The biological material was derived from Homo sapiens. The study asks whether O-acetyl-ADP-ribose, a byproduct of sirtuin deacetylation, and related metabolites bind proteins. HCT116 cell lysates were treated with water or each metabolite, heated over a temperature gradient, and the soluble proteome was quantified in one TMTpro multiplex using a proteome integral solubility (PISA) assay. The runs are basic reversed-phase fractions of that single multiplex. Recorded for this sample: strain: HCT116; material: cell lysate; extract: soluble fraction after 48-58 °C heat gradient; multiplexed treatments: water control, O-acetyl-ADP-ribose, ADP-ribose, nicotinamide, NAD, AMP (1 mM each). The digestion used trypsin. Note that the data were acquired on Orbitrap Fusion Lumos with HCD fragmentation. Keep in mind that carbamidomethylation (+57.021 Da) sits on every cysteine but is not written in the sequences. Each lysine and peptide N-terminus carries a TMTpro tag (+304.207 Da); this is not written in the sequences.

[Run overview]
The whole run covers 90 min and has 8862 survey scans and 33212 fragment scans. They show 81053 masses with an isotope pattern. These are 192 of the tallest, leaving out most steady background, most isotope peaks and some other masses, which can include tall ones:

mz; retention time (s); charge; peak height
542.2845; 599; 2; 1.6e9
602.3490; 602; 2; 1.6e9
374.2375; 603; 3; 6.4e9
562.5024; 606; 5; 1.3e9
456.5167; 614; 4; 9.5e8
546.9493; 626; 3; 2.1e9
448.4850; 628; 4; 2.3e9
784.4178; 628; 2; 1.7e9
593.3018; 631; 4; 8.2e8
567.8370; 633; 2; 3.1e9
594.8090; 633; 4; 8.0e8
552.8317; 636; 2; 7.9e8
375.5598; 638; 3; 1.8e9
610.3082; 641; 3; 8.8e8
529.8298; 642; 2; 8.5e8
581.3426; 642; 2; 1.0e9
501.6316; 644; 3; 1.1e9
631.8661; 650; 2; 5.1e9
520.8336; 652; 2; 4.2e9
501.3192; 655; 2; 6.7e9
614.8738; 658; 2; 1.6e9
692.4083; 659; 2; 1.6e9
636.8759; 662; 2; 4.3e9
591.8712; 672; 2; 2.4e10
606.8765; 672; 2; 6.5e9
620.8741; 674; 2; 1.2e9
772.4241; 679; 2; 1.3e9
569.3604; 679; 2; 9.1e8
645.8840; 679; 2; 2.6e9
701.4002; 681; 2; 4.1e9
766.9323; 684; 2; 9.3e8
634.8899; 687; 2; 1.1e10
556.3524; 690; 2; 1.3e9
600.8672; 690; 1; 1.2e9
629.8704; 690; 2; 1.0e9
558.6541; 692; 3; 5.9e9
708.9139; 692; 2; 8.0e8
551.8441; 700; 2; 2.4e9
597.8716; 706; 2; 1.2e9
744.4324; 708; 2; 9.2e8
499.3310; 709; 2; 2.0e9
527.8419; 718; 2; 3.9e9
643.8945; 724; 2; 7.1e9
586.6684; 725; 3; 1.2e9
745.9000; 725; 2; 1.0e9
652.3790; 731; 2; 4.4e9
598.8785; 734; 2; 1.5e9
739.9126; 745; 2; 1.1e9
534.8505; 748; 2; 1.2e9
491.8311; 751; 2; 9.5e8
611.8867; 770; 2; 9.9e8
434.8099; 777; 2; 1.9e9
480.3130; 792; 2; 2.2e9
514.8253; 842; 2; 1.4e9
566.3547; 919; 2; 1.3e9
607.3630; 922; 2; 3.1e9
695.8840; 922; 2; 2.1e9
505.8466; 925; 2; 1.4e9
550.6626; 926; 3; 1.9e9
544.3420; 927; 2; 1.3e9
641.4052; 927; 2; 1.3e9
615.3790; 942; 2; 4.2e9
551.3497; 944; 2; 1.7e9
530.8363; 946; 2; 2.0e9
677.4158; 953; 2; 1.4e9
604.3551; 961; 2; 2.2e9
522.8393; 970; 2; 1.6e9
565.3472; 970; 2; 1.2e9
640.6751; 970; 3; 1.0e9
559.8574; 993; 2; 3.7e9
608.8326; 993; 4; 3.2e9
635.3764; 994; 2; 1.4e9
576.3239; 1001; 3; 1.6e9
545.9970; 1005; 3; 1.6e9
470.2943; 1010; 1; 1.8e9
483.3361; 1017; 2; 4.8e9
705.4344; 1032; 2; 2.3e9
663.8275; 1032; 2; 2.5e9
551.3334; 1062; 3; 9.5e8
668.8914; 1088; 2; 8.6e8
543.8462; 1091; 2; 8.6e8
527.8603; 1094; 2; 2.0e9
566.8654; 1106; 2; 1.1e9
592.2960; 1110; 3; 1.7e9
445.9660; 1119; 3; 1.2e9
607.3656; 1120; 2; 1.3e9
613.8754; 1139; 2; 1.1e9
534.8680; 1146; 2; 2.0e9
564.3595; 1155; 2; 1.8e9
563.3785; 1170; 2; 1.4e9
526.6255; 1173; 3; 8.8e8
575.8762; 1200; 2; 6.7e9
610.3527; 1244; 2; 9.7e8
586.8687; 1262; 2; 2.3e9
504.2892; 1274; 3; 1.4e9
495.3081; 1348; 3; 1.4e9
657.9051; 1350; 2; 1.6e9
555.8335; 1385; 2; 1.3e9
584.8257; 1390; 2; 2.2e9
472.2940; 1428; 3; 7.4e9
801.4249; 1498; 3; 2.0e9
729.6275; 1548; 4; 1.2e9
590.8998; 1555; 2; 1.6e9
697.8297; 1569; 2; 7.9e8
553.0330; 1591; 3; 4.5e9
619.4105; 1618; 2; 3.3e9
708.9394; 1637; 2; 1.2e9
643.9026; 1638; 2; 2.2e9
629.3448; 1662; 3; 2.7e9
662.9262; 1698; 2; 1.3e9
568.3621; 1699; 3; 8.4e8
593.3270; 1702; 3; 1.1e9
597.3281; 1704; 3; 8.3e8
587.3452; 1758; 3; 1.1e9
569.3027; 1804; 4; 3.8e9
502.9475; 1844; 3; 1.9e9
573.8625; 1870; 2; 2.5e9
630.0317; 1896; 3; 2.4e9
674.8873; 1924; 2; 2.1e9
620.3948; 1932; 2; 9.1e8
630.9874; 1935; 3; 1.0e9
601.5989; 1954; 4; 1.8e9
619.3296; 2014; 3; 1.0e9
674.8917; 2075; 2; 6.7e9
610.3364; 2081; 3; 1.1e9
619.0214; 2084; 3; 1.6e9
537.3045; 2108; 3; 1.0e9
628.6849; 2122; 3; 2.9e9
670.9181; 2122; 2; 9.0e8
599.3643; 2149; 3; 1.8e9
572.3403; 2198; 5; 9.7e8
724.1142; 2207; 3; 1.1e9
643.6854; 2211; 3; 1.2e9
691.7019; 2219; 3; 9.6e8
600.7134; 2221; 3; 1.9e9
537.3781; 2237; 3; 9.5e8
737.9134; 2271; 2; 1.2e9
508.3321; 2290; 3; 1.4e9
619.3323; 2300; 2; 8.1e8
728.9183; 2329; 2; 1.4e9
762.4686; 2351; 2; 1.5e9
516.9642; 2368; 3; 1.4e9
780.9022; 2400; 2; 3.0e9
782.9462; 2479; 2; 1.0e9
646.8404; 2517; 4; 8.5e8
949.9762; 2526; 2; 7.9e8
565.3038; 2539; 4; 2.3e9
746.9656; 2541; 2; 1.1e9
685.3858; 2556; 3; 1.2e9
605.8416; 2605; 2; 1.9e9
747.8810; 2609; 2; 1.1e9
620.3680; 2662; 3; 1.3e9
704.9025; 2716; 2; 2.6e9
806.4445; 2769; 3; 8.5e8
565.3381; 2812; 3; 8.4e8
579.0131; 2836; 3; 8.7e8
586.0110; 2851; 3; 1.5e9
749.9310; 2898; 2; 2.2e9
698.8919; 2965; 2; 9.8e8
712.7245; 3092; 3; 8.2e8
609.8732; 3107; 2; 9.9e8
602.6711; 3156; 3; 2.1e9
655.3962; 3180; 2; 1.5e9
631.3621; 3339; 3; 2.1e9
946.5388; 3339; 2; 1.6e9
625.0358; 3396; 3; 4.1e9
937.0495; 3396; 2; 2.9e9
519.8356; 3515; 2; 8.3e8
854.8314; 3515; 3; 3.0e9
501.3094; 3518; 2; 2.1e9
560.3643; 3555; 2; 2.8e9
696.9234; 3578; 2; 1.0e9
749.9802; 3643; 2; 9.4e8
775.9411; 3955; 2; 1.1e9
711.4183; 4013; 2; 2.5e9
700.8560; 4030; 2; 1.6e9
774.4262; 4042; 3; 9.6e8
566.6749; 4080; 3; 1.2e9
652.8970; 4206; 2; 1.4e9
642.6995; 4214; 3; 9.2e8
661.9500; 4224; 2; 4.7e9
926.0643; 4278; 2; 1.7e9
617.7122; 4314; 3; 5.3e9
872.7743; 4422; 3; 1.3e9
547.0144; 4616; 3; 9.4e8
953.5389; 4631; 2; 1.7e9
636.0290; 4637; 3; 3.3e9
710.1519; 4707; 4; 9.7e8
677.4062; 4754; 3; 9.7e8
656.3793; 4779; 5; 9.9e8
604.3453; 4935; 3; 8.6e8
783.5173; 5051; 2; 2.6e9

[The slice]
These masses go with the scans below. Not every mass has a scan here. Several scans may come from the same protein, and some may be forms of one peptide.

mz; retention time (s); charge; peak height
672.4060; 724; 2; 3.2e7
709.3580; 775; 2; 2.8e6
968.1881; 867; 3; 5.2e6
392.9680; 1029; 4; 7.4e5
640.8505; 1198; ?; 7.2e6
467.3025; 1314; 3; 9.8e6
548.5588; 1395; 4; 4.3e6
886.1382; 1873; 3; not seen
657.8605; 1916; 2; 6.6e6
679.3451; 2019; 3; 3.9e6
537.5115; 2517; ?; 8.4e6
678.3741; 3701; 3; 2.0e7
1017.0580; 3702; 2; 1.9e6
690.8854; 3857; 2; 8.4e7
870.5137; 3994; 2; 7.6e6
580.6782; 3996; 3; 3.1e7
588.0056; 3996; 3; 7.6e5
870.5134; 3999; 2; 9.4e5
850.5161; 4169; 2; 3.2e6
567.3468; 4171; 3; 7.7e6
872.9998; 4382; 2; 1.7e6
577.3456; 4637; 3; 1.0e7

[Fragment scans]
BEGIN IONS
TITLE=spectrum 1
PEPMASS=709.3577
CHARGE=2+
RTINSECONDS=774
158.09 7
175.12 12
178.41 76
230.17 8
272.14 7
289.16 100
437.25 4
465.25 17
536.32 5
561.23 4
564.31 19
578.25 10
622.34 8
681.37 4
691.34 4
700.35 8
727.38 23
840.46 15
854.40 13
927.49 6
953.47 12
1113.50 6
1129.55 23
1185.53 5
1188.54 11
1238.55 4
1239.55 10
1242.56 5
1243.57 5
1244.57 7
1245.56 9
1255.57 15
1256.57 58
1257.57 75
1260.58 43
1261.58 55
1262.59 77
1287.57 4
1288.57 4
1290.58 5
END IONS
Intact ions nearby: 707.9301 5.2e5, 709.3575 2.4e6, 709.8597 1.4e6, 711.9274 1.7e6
Peptide: CVYISSDGGR, very strong, 99%
From: DNA-directed RNA polymerase III subunit RPC2 (POLR3B, Q9NW08)
What each peak is: 158.09 (y1-NH3), 175.12 (y1), 272.14 (y3-NH3), 289.16 (y3), 437.25 (a1), 465.25 (b1), 536.32 (a2), 561.23 (y6-NH3), 564.31 (b2), 578.25 (y6), 691.34 (y7), 700.35 (prec-H2O^2), 727.38 (b3), 840.46 (b4), 854.40 (y8), 927.49 (b5), 953.47 (y9), 1129.55 (b7)

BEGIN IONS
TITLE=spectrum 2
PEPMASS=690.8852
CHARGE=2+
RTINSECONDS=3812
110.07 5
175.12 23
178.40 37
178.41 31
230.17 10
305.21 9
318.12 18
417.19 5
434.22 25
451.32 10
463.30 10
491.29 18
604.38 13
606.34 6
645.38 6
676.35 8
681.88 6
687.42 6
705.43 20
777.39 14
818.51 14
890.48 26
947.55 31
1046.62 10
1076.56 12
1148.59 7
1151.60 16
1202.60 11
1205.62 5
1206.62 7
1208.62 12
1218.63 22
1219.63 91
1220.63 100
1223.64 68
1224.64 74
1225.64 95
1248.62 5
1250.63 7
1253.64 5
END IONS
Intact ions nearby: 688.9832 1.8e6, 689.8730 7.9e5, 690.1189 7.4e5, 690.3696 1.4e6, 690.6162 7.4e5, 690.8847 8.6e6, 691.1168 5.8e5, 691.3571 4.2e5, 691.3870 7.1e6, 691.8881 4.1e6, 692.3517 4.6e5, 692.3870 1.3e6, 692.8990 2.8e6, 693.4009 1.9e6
Peptide: WLTLEVCR, very strong, 99%
From: Muscleblind-like protein 1 (MBNL1, Q9NR56) (or a close relative)
What each peak is: 175.12 (y1), 305.21 (tag ion), 318.12 (y2-NH3), 417.19 (y3-NH3), 434.22 (y3), 463.30 (a1), 491.29 (b1), 604.38 (b2), 676.35 (y5), 681.88 (prec-H2O^2), 687.42 (b3-H2O), 705.43 (b3), 777.39 (y6), 818.51 (b4), 890.48 (y7), 947.55 (b5), 1046.62 (b6)

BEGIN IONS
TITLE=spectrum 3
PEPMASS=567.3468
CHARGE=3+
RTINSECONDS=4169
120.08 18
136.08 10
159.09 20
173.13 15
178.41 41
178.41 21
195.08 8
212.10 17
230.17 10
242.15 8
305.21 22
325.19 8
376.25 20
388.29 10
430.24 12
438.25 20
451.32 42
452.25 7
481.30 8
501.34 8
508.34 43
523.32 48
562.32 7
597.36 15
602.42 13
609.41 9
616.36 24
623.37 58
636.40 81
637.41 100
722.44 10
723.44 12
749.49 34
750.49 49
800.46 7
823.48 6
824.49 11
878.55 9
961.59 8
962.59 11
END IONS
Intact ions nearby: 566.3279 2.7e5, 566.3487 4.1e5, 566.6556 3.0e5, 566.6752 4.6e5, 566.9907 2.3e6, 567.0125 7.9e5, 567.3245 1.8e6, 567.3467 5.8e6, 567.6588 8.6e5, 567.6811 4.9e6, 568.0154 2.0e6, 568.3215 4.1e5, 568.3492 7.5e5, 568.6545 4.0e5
Peptide: AFLLQTVDGK, very strong, 99%
From: M-phase inducer phosphatase 2 (CDC25B, P30305)
What each peak is: 120.08 (imm. F), 242.15 (int(LQ)), 305.21 (tag ion), 376.25 (b1), 451.32 (y1), 508.34 (y2), 523.32 (b2), 623.37 (y3), 636.40 (b3), 722.44 (y4), 749.49 (b4), 823.48 (y5)

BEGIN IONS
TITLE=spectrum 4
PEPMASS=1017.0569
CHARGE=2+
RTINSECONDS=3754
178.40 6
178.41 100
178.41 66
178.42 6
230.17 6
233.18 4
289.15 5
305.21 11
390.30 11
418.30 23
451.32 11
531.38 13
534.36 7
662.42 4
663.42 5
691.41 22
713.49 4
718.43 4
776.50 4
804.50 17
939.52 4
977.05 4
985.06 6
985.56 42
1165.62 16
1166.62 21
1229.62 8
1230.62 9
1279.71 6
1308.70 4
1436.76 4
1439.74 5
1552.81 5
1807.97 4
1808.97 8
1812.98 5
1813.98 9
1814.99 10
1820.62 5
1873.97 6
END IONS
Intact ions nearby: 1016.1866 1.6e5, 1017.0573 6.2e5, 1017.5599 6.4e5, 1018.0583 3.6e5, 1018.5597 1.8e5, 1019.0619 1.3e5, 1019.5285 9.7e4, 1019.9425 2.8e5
Peptide: LLCLPENYQM[+15.9949]K, very strong, 98%
From: N-alpha-acetyltransferase 10 (NAA10, P41227) (or a close relative)
What each peak is: 305.21 (tag ion), 390.30 (a1), 418.30 (b1), 451.32 (y1), 531.38 (b2), 534.36 (y2-CH4SO), 662.42 (y3-CH4SO), 663.42 (a3), 691.41 (b3), 776.50 (a4), 804.50 (b4), 939.52 (y5-CH4SO), 985.06 (prec-CH4SO^2), 1165.62 (y7-CH4SO), 1166.62 (y7-CH4SO 13C), 1229.62 (y7), 1230.62 (y7 13C)

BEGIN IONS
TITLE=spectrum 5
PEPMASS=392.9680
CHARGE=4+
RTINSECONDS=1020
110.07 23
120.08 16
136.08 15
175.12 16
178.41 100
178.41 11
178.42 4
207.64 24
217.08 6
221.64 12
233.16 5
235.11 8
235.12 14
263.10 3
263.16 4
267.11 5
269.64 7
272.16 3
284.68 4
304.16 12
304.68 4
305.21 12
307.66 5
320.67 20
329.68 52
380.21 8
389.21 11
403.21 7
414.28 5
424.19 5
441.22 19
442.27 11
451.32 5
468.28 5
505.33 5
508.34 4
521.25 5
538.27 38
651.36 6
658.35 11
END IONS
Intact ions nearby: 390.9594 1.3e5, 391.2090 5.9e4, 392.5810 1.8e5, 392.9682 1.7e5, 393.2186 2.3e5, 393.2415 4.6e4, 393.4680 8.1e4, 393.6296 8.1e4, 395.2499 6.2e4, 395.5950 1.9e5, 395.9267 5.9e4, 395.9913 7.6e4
Peptide: HTDFLLPHER, very strong, 99%
From: Zinc finger protein 318 (ZNF318, Q5VUA4)
What each peak is: 110.07 (imm. H), 120.08 (imm. F), 175.12 (y1), 217.08 (int(TD)), 221.64 (b1^2), 235.11 (int(DF-CO)), 235.12 (int(PH)), 263.10 (int(DF)), 263.16 (b2-H2O^2), 267.11 (int(HE)), 269.64 (y4^2), 272.16 (b2^2), 304.16 (y2), 305.21 (tag ion), 320.67 (b3-H2O^2), 329.68 (b3^2), 403.21 (b4^2), 414.28 (a1), 424.19 (y3-NH3), 441.22 (y3), 442.27 (b1), 521.25 (y4-NH3), 538.27 (y4), 651.36 (y5), 658.35 (b3)

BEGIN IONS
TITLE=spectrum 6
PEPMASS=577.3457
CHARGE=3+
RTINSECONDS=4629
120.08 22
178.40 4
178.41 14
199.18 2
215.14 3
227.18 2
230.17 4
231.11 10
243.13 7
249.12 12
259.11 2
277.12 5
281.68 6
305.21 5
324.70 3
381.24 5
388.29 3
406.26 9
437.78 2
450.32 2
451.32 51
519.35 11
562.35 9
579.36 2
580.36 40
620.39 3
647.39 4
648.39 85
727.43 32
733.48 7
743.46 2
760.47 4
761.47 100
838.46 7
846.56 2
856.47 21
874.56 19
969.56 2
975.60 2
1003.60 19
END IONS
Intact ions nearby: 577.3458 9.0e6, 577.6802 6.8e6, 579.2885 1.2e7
Peptide: TIELIEFEK, very strong, 99%
From: DNA-directed RNA polymerase III subunit RPC2 (POLR3B, Q9NW08)
What each peak is: 120.08 (imm. F), 199.18 (int(LI-CO)), 215.14 (int(IE-CO)), 227.18 (int(LI)), 243.13 (int(IE)), 249.12 (int(EF-CO)), 259.11 (int(EF-H2O)), 277.12 (int(EF)), 281.68 (y2-H2O^2), 305.21 (tag ion), 406.26 (b1), 451.32 (y1), 519.35 (b2), 562.35 (y2-H2O), 580.36 (y2), 620.39 (a3), 648.39 (b3), 727.43 (y3), 733.48 (a4), 743.46 (b4-H2O), 761.47 (b4), 838.46 (y4-H2O), 846.56 (a5), 856.47 (y4), 874.56 (b5), 969.56 (y5), 975.60 (a6), 1003.60 (b6)

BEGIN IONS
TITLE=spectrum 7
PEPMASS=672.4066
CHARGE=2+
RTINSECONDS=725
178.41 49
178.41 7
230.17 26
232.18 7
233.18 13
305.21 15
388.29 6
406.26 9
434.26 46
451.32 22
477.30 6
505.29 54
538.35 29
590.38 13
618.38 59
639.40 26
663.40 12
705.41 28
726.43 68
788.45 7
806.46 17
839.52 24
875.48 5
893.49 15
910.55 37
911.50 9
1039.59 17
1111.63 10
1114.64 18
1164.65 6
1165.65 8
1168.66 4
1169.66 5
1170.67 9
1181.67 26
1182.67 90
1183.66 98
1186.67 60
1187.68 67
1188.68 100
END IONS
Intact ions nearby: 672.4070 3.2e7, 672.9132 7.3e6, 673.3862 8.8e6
Peptide: EAISTSK, very strong, 99%
From: Synaptosomal-associated protein 29 (SNAP29, O95721)
What each peak is: 305.21 (tag ion), 406.26 (a1), 434.26 (b1), 451.32 (y1), 477.30 (a2), 505.29 (b2), 538.35 (y2), 590.38 (a3), 618.38 (b3), 639.40 (y3), 663.40 (prec-H2O^2), 705.41 (b4), 726.43 (y4), 788.45 (b5-H2O), 806.46 (b5), 839.52 (y5), 875.48 (b6-H2O), 893.49 (b6), 910.55 (y6)

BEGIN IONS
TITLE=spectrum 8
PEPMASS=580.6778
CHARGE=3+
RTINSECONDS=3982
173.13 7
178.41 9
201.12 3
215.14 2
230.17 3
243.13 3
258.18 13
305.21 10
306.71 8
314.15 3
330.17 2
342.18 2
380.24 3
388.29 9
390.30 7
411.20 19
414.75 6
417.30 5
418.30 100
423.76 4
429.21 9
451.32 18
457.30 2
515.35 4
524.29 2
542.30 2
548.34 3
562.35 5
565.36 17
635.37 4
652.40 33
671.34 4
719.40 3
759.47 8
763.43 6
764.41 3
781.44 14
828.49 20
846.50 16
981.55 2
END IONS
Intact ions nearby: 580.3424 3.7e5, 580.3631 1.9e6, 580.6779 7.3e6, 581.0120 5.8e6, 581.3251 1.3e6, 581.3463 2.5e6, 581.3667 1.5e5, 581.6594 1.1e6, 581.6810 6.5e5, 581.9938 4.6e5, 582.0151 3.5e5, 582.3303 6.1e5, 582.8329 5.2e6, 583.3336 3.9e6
Peptide: IPPFSLESNK, very strong, 99%
From: Polymerase delta-interacting protein 2 (POLDIP2, Q9Y2S7)
What each peak is: 173.13 (int(SL-CO)), 201.12 (int(SL)), 215.14 (int(LE-CO)), 243.13 (int(LE)), 305.21 (tag ion), 330.17 (int(SLE)), 342.18 (int(PPF)), 390.30 (a1), 418.30 (b1), 429.21 (int(PPFS)), 451.32 (y1), 515.35 (b2), 542.30 (int(PPFSL)), 548.34 (y2-NH3), 565.36 (y2), 635.37 (y3-NH3), 652.40 (y3), 671.34 (int(PPFSLE)), 759.47 (b4), 763.43 (y4-H2O), 764.41 (y4-NH3), 781.44 (y4), 828.49 (b5-H2O), 846.50 (b5), 981.55 (y6)

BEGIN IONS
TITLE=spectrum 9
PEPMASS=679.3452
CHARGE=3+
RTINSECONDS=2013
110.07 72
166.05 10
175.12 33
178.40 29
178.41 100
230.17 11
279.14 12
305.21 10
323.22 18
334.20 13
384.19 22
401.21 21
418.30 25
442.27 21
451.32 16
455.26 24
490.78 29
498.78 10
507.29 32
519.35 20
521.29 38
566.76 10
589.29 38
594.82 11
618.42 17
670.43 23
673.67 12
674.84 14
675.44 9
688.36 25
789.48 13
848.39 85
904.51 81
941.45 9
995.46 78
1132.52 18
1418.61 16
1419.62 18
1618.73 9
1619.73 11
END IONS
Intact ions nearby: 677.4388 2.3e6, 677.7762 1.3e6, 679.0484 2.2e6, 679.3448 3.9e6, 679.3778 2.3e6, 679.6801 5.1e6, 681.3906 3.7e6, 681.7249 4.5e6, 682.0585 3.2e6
Peptide: ITVGNDHFCVSTPER, very strong, 99%
From: Zinc finger protein 318 (ZNF318, Q5VUA4)
What each peak is: 110.07 (imm. H), 175.12 (y1), 305.21 (tag ion), 384.19 (y3-NH3), 401.21 (y3), 418.30 (b1), 519.35 (b2), 521.29 (b7^2), 566.76 (y9^2), 589.29 (y5), 594.82 (b8^2), 618.42 (b3), 673.67 (prec-NH3^3), 674.84 (b9^2), 675.44 (b4), 688.36 (y6), 789.48 (b5), 848.39 (y7), 904.51 (b6), 995.46 (y8), 1132.52 (y9), 1418.61 (y12), 1419.62 (y12 13C), 1618.73 (y14), 1619.73 (y14 13C)

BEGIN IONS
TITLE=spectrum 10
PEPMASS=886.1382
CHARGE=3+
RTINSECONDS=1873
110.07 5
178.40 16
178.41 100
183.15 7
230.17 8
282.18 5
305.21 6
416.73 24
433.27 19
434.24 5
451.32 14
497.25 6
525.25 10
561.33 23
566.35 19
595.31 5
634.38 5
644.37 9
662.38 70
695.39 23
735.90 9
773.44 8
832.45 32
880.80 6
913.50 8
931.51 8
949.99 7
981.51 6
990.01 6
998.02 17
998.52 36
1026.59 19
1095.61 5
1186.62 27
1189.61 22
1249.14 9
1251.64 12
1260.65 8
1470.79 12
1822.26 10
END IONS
Peptide: QQTPPGLCPLAGNSVHEDK, very strong, 99%
From: Oligoribonuclease, mitochondrial (REXO2, Q9Y3B8)
What each peak is: 110.07 (imm. H), 282.18 (int(PLA)), 305.21 (tag ion), 416.73 (y4^2), 433.27 (b1), 451.32 (y1), 525.25 (int(PPGLC)), 561.33 (b2), 566.35 (y2), 595.31 (y8^2), 634.38 (a3), 644.37 (b3-H2O), 662.38 (b3), 695.39 (y3), 735.90 (y11^2), 832.45 (y4), 913.50 (b6), 931.51 (y5), 981.51 (b16^2), 998.02 (y16^2), 998.52 (y16^2 13C), 1026.59 (b7), 1186.62 (b8), 1189.61 (y8), 1260.65 (y9), 1470.79 (y11)

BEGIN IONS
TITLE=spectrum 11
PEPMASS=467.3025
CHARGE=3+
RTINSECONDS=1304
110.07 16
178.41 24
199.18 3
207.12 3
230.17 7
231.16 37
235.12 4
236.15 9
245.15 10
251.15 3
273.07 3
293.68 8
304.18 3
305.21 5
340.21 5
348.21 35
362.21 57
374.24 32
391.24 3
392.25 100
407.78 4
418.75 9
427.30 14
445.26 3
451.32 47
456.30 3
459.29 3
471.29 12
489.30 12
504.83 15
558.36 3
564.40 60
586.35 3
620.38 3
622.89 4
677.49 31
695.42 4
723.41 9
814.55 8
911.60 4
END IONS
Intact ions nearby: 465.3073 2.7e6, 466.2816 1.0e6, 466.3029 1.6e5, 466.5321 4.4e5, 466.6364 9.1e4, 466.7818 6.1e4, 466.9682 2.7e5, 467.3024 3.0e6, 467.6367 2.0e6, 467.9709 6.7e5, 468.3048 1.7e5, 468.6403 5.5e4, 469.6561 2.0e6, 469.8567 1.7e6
Peptide: SPPHLIK, very strong, 99%
From: Polypeptide N-acetylgalactosaminyltransferase 2 (GALNT2, Q10471) (or a close relative)
What each peak is: 110.07 (imm. H), 207.12 (int(PH-CO)), 235.12 (int(PH)), 251.15 (int(HL)), 305.21 (tag ion), 362.21 (b4^2), 392.25 (b1), 407.78 (y4^2), 418.75 (b5^2), 445.26 (int(PPHL)), 451.32 (y1), 456.30 (y5^2), 471.29 (b2-H2O), 489.30 (b2), 504.83 (y6^2), 558.36 (a3), 564.40 (y2), 586.35 (b3), 677.49 (y3), 695.42 (a4), 723.41 (b4), 814.55 (y4), 911.60 (y5)

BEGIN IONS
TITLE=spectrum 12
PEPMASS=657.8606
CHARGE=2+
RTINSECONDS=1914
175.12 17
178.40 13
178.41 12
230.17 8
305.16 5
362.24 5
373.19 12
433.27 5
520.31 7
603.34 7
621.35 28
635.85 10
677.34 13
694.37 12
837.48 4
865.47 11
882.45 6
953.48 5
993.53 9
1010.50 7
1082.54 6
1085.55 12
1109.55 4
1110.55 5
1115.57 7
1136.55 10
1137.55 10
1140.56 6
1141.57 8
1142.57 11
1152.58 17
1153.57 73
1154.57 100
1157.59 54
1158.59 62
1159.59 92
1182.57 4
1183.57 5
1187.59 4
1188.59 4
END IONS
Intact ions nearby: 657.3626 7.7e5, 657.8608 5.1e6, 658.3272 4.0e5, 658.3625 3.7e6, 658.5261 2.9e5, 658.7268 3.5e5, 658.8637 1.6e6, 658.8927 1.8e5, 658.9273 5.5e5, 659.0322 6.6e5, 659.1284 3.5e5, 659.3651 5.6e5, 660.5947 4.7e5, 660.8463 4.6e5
Peptide: GASTPFQFR, very strong, 99%
From: Tax1-binding protein 1 (TAX1BP1, Q86VP1)
What each peak is: 175.12 (y1), 305.16 (y2-NH3), 362.24 (b1), 433.27 (b2), 520.31 (b3), 603.34 (b4-H2O), 621.35 (b4), 677.34 (y5-NH3), 694.37 (y5), 837.48 (a6), 865.47 (b6), 882.45 (y7), 953.48 (y8), 993.53 (b7)

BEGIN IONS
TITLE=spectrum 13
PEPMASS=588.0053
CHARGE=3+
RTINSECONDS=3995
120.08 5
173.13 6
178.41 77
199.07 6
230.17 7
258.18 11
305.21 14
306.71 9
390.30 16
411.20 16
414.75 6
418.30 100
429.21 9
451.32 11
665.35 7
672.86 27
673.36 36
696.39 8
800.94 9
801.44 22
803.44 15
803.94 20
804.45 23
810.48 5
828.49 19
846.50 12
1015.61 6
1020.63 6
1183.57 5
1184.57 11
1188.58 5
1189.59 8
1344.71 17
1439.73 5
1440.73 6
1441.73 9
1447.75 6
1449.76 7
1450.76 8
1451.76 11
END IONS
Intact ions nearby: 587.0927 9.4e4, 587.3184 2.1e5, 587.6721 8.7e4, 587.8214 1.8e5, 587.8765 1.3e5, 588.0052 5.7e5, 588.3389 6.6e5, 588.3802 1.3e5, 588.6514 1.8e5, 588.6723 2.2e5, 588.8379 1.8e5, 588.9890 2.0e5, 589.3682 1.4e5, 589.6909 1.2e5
Peptide: IPPFSLESNK with a sodium ion in place of a proton (+21.982 Da) (unlocalised), weak, 40% / another sequence or form, weak, 60%
From: Polymerase delta-interacting protein 2 (POLDIP2, Q9Y2S7), if the peptide is right
What each peak is: 120.08 (imm. F), 305.21 (tag ion), 390.30 (a1), 418.30 (b1), 429.21 (int(PPFS)), 451.32 (y1), 672.86 (y9^2), 673.36 (y9^2 13C), 828.49 (b5-H2O), 846.50 (b5), 1344.71 (y9)

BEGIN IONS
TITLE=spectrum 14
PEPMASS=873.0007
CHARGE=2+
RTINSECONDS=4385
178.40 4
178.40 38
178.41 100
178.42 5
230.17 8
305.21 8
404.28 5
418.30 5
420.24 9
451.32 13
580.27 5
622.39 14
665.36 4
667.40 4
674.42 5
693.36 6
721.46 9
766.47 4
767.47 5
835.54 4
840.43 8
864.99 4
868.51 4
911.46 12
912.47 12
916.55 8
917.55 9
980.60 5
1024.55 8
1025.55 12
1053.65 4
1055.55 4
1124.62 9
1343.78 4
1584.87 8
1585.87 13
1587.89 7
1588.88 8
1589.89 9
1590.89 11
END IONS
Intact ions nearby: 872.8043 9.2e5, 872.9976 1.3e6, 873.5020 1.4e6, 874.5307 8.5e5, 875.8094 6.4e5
Peptide: DCLFAIVGNK, very strong, 99%
From: Ras-related protein Rab-20 (RAB20, Q9NX57)
What each peak is: 305.21 (tag ion), 420.24 (b1), 451.32 (y1), 580.27 (b2), 622.39 (y3), 665.36 (a3), 693.36 (b3), 721.46 (y4), 840.43 (b4), 911.46 (b5), 912.47 (b5 13C), 1024.55 (b6)

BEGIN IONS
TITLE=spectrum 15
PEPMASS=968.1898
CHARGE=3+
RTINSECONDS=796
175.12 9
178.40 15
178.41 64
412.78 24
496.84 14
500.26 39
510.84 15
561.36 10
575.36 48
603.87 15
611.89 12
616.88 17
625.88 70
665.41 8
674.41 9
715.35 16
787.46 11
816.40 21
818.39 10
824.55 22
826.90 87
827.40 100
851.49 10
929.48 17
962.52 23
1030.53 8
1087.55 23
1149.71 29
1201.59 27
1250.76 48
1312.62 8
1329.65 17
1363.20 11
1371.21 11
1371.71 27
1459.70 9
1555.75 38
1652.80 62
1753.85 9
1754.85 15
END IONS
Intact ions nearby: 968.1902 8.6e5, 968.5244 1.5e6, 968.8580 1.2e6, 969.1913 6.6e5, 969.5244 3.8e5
Peptide: SKPVETPPEQNGTLTSQPNNR, very strong, 99%
From: Synaptosomal-associated protein 29 (SNAP29, O95721)
What each peak is: 175.12 (y1), 412.78 (b2^2), 500.26 (y4), 510.84 (b4^2), 575.36 (b5^2), 616.88 (b6-H2O^2), 625.88 (b6^2), 665.41 (b7-H2O^2), 674.41 (b7^2), 715.35 (y6), 787.46 (b9^2), 816.40 (y7), 818.39 (y15-NH3^2), 824.55 (b2), 826.90 (y15^2), 827.40 (y15^2 13C), 851.49 (b10^2), 929.48 (y8), 962.52 (prec-NH3^3), 1030.53 (y9), 1087.55 (y10), 1149.71 (b5), 1201.59 (y11), 1250.76 (b6), 1312.62 (y12-NH3), 1329.65 (y12), 1555.75 (y14), 1652.80 (y15), 1753.85 (y16), 1754.85 (y16 13C)

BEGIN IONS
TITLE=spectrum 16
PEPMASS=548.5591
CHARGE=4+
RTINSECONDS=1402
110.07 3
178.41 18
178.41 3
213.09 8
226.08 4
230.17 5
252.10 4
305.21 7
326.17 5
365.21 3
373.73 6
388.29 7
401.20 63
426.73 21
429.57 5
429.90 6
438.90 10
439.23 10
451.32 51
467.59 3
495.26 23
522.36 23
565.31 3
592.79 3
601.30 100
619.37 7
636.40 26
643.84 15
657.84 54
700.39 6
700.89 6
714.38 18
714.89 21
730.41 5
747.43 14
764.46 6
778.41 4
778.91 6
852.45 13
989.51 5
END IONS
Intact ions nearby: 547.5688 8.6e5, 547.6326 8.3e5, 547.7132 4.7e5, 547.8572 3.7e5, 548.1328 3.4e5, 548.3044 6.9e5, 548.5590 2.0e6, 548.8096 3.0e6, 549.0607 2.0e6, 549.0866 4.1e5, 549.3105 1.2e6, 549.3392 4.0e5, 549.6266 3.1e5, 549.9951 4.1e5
Peptide: FREDHPDLIQNAK, very strong, 99%
From: Nucleolar transcription factor 1 (UBTF, P17480)
What each peak is: 110.07 (imm. H), 213.09 (int(PD)), 305.21 (tag ion), 326.17 (int(PDL)), 401.20 (b7^3), 426.73 (b4^2), 438.90 (b8^3), 439.23 (b8^3 13C), 451.32 (y1), 495.26 (b5^2), 522.36 (y2), 592.79 (b7-NH3^2), 601.30 (b7^2), 619.37 (y3-NH3), 636.40 (y3), 657.84 (b8^2), 714.38 (b9^2), 714.89 (b9^2 13C), 747.43 (y4-NH3), 764.46 (y4), 778.41 (b10^2), 778.91 (b10^2 13C), 852.45 (b4), 989.51 (b5)

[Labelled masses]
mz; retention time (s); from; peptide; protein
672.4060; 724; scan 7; EAISTSK; SNAP29
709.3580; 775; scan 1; CVYISSDGGR; POLR3B
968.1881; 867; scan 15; SKPVETPPEQNGTLTSQPNNR; SNAP29
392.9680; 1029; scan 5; HTDFLLPHER; ZNF318
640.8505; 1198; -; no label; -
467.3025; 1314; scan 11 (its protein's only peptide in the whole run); SPPHLIK; GALNT2 (or a close relative) (rests on one peptide)
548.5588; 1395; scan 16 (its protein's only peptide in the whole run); FREDHPDLIQNAK; UBTF (rests on one peptide)
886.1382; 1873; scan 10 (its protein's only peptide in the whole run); QQTPPGLCPLAGNSVHEDK; REXO2 (rests on one peptide)
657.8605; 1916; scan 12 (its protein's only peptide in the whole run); GASTPFQFR; TAX1BP1 (rests on one peptide)
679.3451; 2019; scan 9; ITVGNDHFCVSTPER; ZNF318
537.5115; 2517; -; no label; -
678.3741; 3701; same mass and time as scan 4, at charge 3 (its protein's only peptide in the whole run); LLCLPENYQM[+15.9949]K; NAA10 (or a close relative) (rests on one peptide)
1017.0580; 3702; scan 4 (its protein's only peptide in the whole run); LLCLPENYQM[+15.9949]K; NAA10 (or a close relative) (rests on one peptide)
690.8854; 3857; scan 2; WLTLEVCR; MBNL1 (or a close relative)
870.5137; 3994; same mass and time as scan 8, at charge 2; IPPFSLESNK; POLDIP2
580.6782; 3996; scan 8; IPPFSLESNK; POLDIP2
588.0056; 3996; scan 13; IPPFSLESNK with a sodium ion in place of a proton (+21.982 Da) (unlocalised) (only a guess); POLDIP2, if the peptide is right
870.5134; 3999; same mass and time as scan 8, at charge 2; IPPFSLESNK; POLDIP2
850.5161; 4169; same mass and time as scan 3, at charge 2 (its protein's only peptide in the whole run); AFLLQTVDGK; CDC25B (rests on one peptide)
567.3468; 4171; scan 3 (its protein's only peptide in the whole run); AFLLQTVDGK; CDC25B (rests on one peptide)
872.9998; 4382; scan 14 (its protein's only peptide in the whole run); DCLFAIVGNK; RAB20 (rests on one peptide)
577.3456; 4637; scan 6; TIELIEFEK; POLR3B

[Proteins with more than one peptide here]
- Scans 1 and 6: 2 peptides of DNA-directed RNA polymerase III subunit RPC2 (POLR3B, Q9NW08). These scans cover residues 582-591 and 724-732 of its 1133 residues.
- Scans 5 and 9: 2 peptides of Zinc finger protein 318 (ZNF318, Q5VUA4). These scans cover residues 150-164 and 490-499 of its 2279 residues.
- Scans 7 and 15: 2 peptides of Synaptosomal-associated protein 29 (SNAP29, O95721). These scans cover residues 125-145 and 148-154 of its 258 residues.